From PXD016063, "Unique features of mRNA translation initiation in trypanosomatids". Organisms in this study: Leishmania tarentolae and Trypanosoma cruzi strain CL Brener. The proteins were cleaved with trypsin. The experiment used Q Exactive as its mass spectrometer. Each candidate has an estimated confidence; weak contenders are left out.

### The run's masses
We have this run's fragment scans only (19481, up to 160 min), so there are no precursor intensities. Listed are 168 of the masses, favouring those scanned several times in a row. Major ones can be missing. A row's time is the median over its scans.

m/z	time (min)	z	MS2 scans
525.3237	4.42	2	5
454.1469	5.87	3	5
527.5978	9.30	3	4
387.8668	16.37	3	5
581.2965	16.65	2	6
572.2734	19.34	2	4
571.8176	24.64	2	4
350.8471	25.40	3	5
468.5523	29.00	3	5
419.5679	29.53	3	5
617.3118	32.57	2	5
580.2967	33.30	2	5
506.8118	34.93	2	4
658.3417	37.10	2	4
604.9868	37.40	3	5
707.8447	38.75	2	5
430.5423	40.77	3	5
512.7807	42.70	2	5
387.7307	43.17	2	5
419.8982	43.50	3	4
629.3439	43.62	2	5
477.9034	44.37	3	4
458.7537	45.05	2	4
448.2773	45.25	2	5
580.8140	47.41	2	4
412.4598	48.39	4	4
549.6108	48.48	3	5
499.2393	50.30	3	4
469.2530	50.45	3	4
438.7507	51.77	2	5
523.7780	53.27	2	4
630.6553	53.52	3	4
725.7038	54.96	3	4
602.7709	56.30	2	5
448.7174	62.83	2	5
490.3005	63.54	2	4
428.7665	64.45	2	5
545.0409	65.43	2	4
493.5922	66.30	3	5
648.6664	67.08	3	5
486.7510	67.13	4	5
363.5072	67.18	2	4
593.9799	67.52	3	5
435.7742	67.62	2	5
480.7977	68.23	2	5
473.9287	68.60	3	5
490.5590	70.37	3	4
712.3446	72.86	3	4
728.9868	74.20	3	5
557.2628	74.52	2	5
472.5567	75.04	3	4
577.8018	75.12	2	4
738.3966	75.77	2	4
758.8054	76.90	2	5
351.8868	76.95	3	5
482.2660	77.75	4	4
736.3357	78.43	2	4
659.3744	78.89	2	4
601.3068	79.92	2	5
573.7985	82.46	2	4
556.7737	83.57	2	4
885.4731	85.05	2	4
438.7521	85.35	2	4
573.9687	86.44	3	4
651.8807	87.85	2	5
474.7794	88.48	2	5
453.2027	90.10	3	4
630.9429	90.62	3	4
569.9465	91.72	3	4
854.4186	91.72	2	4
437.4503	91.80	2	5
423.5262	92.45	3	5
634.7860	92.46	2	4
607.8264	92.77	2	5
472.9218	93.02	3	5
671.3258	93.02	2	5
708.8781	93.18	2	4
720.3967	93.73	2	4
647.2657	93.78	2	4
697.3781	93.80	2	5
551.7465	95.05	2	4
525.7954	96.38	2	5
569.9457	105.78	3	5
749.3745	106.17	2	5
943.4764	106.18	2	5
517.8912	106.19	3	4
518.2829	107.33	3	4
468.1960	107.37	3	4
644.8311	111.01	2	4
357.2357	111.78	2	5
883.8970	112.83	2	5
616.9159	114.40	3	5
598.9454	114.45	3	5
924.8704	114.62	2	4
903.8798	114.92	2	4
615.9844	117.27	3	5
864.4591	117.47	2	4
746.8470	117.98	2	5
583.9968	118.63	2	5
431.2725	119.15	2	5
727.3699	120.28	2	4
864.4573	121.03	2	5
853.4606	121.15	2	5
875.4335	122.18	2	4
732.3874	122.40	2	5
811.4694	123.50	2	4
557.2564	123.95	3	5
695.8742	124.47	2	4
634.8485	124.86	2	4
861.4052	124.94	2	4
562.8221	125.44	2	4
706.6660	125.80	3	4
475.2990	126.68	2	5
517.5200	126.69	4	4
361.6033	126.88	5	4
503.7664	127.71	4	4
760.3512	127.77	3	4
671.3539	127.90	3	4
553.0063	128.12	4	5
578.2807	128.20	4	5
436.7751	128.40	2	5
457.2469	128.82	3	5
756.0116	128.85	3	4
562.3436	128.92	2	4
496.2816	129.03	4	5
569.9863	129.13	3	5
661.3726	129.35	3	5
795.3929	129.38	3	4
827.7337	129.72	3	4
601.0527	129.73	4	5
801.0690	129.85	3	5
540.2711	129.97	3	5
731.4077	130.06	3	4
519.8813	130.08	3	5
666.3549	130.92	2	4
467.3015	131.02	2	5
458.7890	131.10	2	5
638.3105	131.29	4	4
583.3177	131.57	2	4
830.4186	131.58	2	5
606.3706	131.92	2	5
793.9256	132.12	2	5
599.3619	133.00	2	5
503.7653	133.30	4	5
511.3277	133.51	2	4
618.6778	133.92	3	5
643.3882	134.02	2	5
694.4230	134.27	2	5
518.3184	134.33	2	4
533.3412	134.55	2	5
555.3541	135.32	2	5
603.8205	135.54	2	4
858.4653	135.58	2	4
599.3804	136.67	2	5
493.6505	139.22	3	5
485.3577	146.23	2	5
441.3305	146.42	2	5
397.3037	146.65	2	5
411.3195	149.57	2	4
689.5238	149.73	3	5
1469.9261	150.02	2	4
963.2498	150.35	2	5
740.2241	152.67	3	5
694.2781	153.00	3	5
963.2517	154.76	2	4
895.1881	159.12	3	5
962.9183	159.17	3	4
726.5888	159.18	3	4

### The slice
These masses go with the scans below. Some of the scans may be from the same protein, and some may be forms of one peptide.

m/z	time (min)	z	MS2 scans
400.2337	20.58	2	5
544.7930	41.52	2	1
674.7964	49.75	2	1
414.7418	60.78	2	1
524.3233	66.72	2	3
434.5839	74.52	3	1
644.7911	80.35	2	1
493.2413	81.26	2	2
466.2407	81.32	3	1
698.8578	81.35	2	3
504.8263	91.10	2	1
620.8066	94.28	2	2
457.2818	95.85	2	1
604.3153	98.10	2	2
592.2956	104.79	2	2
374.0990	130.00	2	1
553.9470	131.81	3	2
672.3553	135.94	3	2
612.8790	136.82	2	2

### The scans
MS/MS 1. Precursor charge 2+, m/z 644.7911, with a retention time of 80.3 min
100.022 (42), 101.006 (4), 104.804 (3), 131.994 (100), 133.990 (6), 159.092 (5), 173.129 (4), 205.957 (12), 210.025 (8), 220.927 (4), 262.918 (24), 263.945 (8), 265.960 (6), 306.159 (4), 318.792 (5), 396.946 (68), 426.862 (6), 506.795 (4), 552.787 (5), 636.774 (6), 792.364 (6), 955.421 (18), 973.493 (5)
Top candidate: WFYESHYTR
Assignment confidence: 90%
Ions assigned:
imm. W	159.092
a2	306.159
y6	792.364
y7	955.421

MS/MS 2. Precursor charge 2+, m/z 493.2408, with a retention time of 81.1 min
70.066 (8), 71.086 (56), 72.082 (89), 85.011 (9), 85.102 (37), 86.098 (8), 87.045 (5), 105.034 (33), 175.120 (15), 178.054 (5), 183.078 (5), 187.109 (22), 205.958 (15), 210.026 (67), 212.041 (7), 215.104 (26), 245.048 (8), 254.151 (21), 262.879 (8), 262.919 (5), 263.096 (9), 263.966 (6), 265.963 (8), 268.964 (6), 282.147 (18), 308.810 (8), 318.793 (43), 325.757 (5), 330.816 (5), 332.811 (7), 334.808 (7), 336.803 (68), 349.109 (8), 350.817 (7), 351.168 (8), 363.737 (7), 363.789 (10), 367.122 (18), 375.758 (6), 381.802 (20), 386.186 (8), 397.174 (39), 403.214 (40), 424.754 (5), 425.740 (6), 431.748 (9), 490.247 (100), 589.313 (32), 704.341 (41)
Top candidate: (-17.03)-QAVDVSPMR
Assignment confidence: 99%
Ions assigned:
imm. P	70.066
imm. V	72.082
y1	175.120
b2	183.078
int. VS	187.109
int. VD	215.104
a3	254.151
b3	282.147
y3-NH3	386.186
b4	397.174
y3	403.214
y4	490.247
y5	589.313
y6	704.341

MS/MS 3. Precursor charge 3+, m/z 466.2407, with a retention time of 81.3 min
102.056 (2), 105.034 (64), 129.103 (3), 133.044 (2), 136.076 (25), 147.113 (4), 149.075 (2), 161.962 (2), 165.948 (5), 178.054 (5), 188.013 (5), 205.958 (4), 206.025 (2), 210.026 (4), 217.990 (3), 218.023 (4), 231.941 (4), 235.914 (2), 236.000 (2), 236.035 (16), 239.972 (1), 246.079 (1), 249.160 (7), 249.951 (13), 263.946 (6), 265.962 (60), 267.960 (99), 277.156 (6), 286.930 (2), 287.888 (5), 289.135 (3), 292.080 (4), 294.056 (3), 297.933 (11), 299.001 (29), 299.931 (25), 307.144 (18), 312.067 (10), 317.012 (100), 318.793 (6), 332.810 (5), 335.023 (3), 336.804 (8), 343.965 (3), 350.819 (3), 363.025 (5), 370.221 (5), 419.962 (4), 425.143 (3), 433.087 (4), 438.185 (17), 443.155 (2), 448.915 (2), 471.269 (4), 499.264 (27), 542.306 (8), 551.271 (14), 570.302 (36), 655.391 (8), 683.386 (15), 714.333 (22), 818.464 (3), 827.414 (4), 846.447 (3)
Top candidate: RVNEAIYLMC(+57.02)K
Assignment confidence: 99%
Ions assigned:
imm. E	102.056
y1-H2O	129.103
imm. C(cam)	133.044
imm. Y	136.076
y1	147.113
y2-H2O	289.135
y2	307.144
b3	370.221
y3	438.185
b8-H2O++	471.269
b4	499.264
a5	542.306
y4	551.271
b5	570.302
a6	655.391
b6	683.386
y5	714.333
y6	827.414
b7	846.447

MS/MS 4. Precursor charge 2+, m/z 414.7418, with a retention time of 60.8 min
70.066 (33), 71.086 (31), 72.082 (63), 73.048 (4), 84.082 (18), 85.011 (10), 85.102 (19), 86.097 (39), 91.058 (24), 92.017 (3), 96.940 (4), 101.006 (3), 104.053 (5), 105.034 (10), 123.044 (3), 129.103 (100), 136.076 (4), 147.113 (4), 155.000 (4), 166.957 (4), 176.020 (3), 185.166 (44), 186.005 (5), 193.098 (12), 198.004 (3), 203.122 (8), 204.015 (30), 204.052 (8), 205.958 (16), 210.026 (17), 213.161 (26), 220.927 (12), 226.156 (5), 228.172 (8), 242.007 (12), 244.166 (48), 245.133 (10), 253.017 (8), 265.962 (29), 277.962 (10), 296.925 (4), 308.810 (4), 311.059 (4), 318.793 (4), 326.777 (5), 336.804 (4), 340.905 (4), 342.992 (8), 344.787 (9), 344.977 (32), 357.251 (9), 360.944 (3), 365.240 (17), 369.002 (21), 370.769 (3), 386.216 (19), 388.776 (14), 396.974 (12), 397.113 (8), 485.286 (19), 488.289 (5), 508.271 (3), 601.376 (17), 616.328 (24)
Top candidate: VLMVGGPR
Assignment confidence: 35%
Ions assigned:
imm. P	70.066
imm. V	72.082
imm. L/I	86.097
imm. M	104.053
a2	185.166
b2	213.161
y4	386.216
y5	485.286
y6	616.328

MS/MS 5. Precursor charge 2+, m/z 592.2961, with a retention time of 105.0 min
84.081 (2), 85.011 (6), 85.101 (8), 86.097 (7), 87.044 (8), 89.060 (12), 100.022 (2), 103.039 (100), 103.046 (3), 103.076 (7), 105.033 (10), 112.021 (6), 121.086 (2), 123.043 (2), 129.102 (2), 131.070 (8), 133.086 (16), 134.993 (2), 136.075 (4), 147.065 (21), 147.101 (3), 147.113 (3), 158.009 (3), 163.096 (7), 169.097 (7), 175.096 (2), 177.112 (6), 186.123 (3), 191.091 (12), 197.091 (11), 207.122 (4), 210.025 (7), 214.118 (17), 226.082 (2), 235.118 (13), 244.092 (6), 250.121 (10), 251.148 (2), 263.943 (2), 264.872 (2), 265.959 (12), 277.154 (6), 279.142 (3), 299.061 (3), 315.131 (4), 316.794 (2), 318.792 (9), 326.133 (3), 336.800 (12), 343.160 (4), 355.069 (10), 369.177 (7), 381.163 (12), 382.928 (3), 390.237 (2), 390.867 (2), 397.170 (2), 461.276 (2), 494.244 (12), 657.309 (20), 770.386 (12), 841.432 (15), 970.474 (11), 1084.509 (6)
Top candidate: VNEAIYLMCK
Assignment confidence: 99%
Ions assigned:
imm. K-NH3	84.081
imm. L/I	86.097
y1-H2O	129.102
imm. Y	136.075
y1	147.113
a2	186.123
b2-NH3	197.091
b2	214.118
y2	250.121
int. NEA	315.131
b3-NH3	326.133
b3	343.160
y3	381.163
int. IYL	390.237
b4-NH3	397.170
int. AIYL	461.276
y4	494.244
y5	657.309
y6	770.386
y7	841.432
y8	970.474
y9	1084.509

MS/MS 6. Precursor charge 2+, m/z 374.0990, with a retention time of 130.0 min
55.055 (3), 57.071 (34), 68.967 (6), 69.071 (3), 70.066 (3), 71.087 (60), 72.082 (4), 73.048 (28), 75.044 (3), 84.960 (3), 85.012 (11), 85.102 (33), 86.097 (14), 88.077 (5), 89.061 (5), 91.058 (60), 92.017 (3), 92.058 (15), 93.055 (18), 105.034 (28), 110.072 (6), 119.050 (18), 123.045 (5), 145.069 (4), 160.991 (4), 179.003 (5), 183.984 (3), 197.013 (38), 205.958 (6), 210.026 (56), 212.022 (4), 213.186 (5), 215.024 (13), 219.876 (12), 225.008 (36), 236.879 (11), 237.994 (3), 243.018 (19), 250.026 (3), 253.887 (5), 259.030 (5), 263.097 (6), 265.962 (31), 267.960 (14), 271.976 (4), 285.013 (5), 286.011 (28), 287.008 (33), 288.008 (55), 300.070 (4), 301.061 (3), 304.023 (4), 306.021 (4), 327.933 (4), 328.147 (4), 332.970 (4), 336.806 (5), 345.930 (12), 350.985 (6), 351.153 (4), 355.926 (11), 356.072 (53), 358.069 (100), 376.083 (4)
Top candidate: unidentified

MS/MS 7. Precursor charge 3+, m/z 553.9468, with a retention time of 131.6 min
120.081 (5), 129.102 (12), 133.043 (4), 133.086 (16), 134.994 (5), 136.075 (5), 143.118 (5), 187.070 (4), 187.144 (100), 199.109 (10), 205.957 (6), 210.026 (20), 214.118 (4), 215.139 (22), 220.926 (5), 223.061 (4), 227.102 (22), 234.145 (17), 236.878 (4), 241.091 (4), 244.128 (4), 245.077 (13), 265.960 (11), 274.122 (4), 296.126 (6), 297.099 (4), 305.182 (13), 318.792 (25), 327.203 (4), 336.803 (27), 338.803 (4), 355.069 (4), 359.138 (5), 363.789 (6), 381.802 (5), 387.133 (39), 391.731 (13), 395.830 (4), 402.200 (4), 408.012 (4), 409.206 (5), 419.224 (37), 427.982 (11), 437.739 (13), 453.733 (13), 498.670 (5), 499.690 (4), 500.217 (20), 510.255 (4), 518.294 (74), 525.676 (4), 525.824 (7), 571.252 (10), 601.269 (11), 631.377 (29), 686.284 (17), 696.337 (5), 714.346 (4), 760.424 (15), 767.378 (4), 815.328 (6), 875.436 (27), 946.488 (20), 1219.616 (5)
Top candidate: TLPEC(+57.02)LADEIVNASK
Assignment confidence: 99%
Ions assigned:
y1-H2O	129.102
imm. C(cam)	133.043
int. AD	187.070
a2	187.144
int. PE-CO	199.109
int. VN	214.118
b2	215.139
int. PE	227.102
y2	234.145
int. DE	245.077
int. C(+57.02)L	274.122
y3	305.182
int. IVN	327.203
int. PEC(+57.02)	387.133
y4-NH3	402.200
y4	419.224
int. LPEC(+57.02)	500.217
y5	518.294
int. PEC(+57.02)LA	571.252
b5	601.269
y6	631.377
int. PEC(+57.02)LAD	686.284
b6-H2O	696.337
b6	714.346
y7	760.424
b7-H2O	767.378
y8	875.436
y9	946.488
y11	1219.616

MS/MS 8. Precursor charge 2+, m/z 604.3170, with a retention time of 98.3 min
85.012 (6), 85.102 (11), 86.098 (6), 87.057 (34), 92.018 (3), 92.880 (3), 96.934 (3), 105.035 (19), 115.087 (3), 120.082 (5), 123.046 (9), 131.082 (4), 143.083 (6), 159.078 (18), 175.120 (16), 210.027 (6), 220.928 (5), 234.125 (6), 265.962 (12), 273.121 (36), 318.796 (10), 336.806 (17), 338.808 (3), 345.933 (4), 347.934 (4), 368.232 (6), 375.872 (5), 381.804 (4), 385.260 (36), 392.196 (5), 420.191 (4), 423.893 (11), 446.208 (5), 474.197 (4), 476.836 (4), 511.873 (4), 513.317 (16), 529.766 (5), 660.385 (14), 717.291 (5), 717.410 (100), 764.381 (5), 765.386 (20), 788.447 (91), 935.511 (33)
Top candidate: TGNFAGFQPLR
Assignment confidence: 99%
Ions assigned:
imm. L/I	86.098
imm. N	87.057
imm. F	120.082
a2	131.082
b2	159.078
y1	175.120
b3	273.121
y3-NH3	368.232
y3	385.260
a4	392.196
b4	420.191
b5-NH3	474.197
y4	513.317
y5	660.385
y6	717.410
y7	788.447
y8	935.511

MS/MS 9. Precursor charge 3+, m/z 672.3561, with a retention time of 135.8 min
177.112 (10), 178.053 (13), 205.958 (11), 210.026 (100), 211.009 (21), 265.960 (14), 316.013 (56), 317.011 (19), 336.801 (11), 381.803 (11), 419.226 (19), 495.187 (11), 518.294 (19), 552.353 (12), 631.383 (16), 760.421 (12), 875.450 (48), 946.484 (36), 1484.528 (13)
Compared with scan 7, the neutral mass is about 355.23 Da heavier. The peaks in common include that scan's y4, y5, y6, y7, y8 and y9.
Top candidate: NLKTLPEC(+57.02)LADEIVNASK
Assignment confidence: 90%
Ions assigned:
y4	419.226
y5	518.294
b5-H2O	552.353
y6	631.383
y7	760.421
y8	875.450
y9	946.484

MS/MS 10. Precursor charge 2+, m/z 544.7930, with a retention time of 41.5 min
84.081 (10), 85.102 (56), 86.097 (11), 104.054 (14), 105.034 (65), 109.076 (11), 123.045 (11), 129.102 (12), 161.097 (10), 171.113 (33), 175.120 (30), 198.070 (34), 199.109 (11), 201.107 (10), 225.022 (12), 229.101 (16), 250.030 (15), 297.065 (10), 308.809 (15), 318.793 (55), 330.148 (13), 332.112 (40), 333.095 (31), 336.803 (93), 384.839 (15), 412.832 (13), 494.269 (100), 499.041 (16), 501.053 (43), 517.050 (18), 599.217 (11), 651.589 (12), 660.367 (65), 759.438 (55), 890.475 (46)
Top candidate: TPMVEEVKR
Assignment confidence: 99%
Ions assigned:
imm. K-NH3	84.081
imm. M	104.054
a2	171.113
y1	175.120
b2	199.109
b3	330.148
y8++	494.269
y5	660.367
y6	759.438
y7	890.475

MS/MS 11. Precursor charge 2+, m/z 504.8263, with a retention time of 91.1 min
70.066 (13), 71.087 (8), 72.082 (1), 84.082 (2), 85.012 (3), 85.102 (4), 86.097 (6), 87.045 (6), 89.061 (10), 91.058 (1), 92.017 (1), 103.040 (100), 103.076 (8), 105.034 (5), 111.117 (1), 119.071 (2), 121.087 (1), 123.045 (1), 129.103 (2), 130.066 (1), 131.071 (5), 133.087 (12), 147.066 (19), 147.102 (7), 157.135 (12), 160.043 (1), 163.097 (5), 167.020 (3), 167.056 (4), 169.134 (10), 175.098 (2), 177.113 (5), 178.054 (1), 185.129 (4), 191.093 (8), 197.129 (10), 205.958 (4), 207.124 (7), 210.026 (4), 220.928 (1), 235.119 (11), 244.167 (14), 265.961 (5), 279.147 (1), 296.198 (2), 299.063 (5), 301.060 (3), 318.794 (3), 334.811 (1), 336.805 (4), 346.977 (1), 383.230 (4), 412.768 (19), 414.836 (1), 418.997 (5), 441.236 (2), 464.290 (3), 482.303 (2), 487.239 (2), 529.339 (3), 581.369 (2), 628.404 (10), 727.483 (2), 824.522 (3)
Top candidate: ALPVVSVVPK
Assignment confidence: 99%
Ions assigned:
imm. P	70.066
imm. V	72.082
imm. K-NH3	84.082
imm. L/I	86.097
y1-H2O	129.103
a2	157.135
b2	185.129
y2	244.167
int. PVV	296.198
int. PVVS	383.230
y8++	412.768
int. PVVSV	482.303
y5	529.339
int. PVVSVV	581.369
y6	628.404
y7	727.483
y8	824.522

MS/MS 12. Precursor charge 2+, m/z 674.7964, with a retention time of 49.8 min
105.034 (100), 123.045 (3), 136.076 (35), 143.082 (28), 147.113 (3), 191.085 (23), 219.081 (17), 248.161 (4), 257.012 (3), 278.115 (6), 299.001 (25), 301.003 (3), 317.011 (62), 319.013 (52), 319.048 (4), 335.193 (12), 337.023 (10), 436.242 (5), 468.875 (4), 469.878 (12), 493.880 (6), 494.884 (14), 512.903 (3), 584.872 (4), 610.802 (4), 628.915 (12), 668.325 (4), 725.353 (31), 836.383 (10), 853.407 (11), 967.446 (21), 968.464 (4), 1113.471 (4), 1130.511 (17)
Top candidate: SMYNQGTMTSTK
Assignment confidence: 99%
Ions assigned:
imm. Y	136.076
y1	147.113
a2	191.085
b2	219.081
y2	248.161
y3	335.193
y4	436.242
y6	668.325
y7	725.353
y8-NH3	836.383
y8	853.407
y9	967.446
y10	1130.511

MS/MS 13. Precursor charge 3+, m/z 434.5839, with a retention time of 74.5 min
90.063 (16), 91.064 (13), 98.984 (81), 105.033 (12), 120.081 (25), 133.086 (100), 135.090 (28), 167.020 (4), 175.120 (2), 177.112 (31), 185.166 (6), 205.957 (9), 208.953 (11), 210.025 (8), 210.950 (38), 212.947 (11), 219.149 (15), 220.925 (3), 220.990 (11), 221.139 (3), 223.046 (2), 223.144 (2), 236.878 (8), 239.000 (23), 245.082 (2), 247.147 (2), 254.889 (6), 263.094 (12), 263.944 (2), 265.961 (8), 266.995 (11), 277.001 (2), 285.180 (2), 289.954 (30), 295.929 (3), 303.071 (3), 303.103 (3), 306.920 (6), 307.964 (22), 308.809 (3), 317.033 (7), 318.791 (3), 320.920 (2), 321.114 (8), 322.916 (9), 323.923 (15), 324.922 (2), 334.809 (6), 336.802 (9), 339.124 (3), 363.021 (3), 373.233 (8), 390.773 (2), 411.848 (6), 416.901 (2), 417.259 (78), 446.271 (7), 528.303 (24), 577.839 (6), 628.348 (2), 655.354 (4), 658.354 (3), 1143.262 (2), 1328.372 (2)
Top candidate: FVIRQPDGTLR
Assignment confidence: 90%
Ions assigned:
imm. F	120.081
y1	175.120
a2	219.149
b2	247.147
y4	446.271
y9++	528.303
y10++	577.839
y6	658.354

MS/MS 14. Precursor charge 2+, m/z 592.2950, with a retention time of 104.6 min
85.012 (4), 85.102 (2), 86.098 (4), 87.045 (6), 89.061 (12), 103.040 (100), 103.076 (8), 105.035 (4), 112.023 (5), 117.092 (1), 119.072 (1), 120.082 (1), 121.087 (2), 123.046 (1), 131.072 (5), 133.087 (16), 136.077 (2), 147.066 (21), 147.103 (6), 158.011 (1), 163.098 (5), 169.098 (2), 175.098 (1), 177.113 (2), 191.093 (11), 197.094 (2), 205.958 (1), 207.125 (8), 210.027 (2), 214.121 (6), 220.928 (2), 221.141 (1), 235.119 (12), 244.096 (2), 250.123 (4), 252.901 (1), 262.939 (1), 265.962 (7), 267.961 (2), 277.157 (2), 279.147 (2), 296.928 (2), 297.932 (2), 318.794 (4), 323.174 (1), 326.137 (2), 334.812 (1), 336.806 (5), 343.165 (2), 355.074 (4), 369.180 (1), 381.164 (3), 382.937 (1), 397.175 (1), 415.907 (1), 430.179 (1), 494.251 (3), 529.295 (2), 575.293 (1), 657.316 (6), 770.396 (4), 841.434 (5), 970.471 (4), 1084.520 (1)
The same precursor as scan 5 and at about the same time. Recurring here: scan 5's y2, y3, y4, y5, y6, y7, y8 and y9.
Top candidate: VNEAIYLMCK
Assignment confidence: 90%
Ions assigned:
imm. L/I	86.098
imm. Y	136.077
b2-NH3	197.094
b2	214.121
y2	250.123
b3-NH3	326.137
b3	343.165
y3	381.164
b4-NH3	397.175
y4	494.251
y5	657.316
y6	770.396
y7	841.434
y8	970.471
y9	1084.520

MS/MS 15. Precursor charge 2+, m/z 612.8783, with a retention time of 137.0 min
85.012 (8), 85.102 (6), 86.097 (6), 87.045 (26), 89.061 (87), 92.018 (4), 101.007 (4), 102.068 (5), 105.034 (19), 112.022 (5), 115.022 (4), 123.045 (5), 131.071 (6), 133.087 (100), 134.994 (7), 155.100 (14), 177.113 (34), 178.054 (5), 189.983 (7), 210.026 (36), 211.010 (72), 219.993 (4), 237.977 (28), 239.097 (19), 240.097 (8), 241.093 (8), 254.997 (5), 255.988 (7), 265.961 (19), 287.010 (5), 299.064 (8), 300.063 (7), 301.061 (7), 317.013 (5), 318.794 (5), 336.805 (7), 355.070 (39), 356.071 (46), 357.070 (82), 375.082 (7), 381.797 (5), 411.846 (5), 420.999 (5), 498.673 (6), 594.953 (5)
Top candidate: unassigned

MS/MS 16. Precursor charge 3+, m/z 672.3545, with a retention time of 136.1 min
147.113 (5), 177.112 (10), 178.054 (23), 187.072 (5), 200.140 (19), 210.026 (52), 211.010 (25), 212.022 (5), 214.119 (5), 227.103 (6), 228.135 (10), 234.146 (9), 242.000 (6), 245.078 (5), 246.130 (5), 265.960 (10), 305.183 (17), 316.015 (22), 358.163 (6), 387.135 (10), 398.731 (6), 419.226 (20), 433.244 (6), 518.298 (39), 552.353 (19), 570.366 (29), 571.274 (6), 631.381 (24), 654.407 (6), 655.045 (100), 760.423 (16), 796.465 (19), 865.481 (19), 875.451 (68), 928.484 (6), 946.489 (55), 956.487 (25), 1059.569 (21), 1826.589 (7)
The same precursor as scan 9 and at about the same time. Recurring here: scan 9's y4, y5, y6, y7, y8 and y9.
Top candidate: NLKTLPEC(+57.02)LADEIVNASK
Assignment confidence: 99%
Ions assigned:
y1	147.113
int. AD	187.072
a2	200.140
int. VN	214.119
int. PE	227.103
b2	228.135
y2	234.146
int. DE	245.078
y3	305.183
int. DEI	358.163
int. PEC(+57.02)	387.135
b7++	398.731
y4	419.226
y5	518.298
b5-H2O	552.353
b5	570.366
y6	631.381
y7	760.423
b7	796.465
y8	875.451
y9-H2O	928.484
y9	946.489
b8	956.487
y10	1059.569

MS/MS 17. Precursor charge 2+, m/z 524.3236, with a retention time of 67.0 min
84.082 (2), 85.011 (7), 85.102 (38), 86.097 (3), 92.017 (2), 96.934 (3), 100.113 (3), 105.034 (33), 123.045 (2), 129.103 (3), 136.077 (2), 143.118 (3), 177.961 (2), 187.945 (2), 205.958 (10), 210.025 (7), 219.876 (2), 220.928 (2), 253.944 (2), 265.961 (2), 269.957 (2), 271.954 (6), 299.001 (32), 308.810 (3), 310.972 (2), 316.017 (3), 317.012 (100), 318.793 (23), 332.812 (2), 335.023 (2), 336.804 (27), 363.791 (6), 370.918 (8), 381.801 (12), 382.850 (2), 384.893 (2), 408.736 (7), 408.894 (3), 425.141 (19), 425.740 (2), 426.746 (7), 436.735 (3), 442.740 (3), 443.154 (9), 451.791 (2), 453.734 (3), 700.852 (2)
Top candidate: none found

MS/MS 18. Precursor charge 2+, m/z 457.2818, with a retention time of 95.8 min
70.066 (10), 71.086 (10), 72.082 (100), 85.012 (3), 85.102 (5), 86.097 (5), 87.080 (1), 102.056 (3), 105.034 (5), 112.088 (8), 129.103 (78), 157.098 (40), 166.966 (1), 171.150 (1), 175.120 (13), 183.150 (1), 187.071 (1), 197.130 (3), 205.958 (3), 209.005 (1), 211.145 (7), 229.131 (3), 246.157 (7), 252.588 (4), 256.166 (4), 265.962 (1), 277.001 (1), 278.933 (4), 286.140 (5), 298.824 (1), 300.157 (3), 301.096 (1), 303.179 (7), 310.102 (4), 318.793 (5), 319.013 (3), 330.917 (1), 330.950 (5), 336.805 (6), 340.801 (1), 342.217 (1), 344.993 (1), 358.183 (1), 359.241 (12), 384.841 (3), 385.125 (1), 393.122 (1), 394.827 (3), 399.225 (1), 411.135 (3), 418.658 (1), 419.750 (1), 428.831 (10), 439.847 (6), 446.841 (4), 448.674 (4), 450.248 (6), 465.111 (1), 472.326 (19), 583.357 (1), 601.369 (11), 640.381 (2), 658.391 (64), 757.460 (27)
Top candidate: RVDAIIAR
Assignment confidence: 85%
Ions assigned:
imm. V	72.082
imm. L/I	86.097
imm. R-NH3	112.088
y1	175.120
int. DA	187.071
y2-NH3	229.131
y2	246.157
int. VDA	286.140
int. DAI	300.157
y3-NH3	342.217
y3	359.241
int. VDAI	399.225
y4	472.326
y6-H2O	640.381
y6	658.391
y7	757.460

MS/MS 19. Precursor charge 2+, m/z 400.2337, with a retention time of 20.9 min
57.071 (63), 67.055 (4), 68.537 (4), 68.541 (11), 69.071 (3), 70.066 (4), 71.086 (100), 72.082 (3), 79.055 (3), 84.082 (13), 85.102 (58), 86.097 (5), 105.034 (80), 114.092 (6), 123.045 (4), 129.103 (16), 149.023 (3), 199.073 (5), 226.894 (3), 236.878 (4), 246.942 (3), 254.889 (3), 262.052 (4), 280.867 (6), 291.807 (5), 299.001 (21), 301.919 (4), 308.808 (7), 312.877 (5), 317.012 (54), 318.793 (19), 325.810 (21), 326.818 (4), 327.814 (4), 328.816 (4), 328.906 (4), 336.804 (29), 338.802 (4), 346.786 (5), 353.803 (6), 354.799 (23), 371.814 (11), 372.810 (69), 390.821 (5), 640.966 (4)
Top candidate: not identified

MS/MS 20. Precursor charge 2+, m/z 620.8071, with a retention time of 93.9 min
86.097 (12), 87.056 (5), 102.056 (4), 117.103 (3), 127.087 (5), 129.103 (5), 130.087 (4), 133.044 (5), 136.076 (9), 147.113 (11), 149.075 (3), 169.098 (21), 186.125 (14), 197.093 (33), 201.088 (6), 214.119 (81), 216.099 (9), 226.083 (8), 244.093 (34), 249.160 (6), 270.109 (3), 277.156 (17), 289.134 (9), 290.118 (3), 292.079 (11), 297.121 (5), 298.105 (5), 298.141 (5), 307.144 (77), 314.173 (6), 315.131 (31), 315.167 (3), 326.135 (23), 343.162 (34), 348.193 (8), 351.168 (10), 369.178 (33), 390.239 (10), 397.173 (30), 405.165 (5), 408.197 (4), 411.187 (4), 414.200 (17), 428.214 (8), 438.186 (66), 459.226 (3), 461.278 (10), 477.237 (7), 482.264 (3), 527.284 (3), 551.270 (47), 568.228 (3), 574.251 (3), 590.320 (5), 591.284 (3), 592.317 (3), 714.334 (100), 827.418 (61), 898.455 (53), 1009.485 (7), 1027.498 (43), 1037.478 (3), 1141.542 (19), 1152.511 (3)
Relative to scan 5, the neutral mass is about 57.02 Da heavier. Shared peaks include that scan's b2, b3 and y1. Shifted by that mass: that scan's y2 to 307.144, y3 to 438.186, y4 to 551.270, y5 to 714.334, y6 to 827.418.
Top candidate: VNEAIYLMC(+57.02)K
Assignment confidence: 99%
Ions assigned:
imm. L/I	86.097
imm. N	87.056
imm. E	102.056
y1-H2O	129.103
y1-NH3	130.087
imm. C(cam)	133.044
imm. Y	136.076
y1	147.113
a2	186.125
b2-NH3	197.093
int. EA	201.088
b2	214.119
int. NE-CO	216.099
int. NE-H2O	226.083
int. NE	244.093
int. IY-CO	249.160
int. IY	277.156
y2-H2O	289.134
y2-NH3	290.118
int. MC(+57.02)	292.079
int. NEA-H2O	297.121
y2	307.144
int. EAI	314.173
int. NEA	315.131
a3	315.167
b3-NH3	326.135
b3	343.162
int. AIY	348.193
int. IYL	390.239
b4-NH3	397.173
int. LMC(+57.02)	405.165
int. YLM	408.197
b4	414.200
int. NEAI	428.214
y3	438.186
int. AIYL	461.278
int. EAIY	477.237
b5	527.284
y4	551.270
int. YLMC(+57.02)	568.228
y5	714.334
y6	827.418
y7	898.455
y8-H2O	1009.485
y8	1027.498
y9	1141.542

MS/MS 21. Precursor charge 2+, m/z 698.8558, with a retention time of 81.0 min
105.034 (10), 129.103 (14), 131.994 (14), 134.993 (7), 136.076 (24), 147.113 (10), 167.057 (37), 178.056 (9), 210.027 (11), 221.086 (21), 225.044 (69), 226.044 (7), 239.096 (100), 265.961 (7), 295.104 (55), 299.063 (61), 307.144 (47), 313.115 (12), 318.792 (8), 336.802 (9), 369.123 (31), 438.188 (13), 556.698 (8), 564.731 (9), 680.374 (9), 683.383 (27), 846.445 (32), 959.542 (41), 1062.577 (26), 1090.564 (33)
The same neutral mass as scan 3, in a different charge state and at about the same time. Shared peaks include that scan's b6, b7, y1, y2 and y3.
Top candidate: RVNEAIYLMC(+57.02)K
Assignment confidence: 99%
Ions assigned:
y1-H2O	129.103
imm. Y	136.076
y1	147.113
y2	307.144
y3	438.188
b6	683.383
b7	846.445
b8	959.542
a9	1062.577
b9	1090.564

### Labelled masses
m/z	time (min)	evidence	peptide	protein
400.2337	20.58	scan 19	unassigned	-
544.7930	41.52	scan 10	TPMVEEVKR	Uncharacterized protein (Q4DET1)
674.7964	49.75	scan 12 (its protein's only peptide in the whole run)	SMYNQGTMTSTK	Uncharacterized protein (Q4DE46) (rests on one peptide)
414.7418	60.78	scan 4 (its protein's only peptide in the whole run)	VLMVGGPR (only a guess)	Large ribosomal subunit protein bL21m (Q4D5J4), if the peptide is right (rests on one peptide)
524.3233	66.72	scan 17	unassigned	-
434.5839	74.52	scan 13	FVIRQPDGTLR	Chromosome passenger complex (CPC) protein INCENP N terminal (Q4E4S6)
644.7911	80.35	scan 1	WFYESHYTR	Chromosome passenger complex (CPC) protein INCENP N terminal (Q4E4S6)
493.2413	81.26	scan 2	(-17.03)-QAVDVSPMR	40S ribosomal protein S5, putative (Q4E0Q3)
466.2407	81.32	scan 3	RVNEAIYLMC(+57.02)K	40S ribosomal protein S5, putative (Q4E0Q3)
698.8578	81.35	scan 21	RVNEAIYLMC(+57.02)K	40S ribosomal protein S5, putative (Q4E0Q3)
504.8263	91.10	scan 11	ALPVVSVVPK	Uncharacterized protein (Q4DET1)
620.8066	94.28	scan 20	VNEAIYLMC(+57.02)K	40S ribosomal protein S5, putative (Q4E0Q3)
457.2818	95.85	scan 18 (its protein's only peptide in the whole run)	RVDAIIAR	non-specific serine/threonine protein kinase (A0A640KNT0) (rests on one peptide)
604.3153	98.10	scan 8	TGNFAGFQPLR	Chromosome passenger complex (CPC) protein INCENP N terminal (Q4E4S6)
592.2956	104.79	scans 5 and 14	VNEAIYLMCK	40S ribosomal protein S5, putative (Q4E0Q3)
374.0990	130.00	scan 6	unassigned	-
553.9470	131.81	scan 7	TLPEC(+57.02)LADEIVNASK	40S ribosomal protein S5, putative (Q4E0Q3)
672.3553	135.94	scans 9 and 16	NLKTLPEC(+57.02)LADEIVNASK	40S ribosomal protein S5, putative (Q4E0Q3)
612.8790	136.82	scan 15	unassigned	-

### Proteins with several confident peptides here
- Scans 1, 8 and 13: 3 peptides of Chromosome passenger complex (CPC) protein INCENP N terminal (Tc00.1047053508461.340, Q4E4S6, Trypanosoma cruzi). These scans cover residues 472-482 and 546-565 of its 603 residues.
- Scans 2, 3, 5, 7, 9, 14, 16, 20 and 21: 5 peptides of 40S ribosomal protein S5, putative (Tc00.1047053506297.150, Q4E0Q3, Trypanosoma cruzi). These scans cover residues 123-142 and 151-168 of its 190 residues.
- Scans 10 and 11: 2 peptides of Uncharacterized protein (Tc00.1047053506175.80, Q4DET1, Trypanosoma cruzi). These scans cover residues 42-50 and 164-173 of its 193 residues.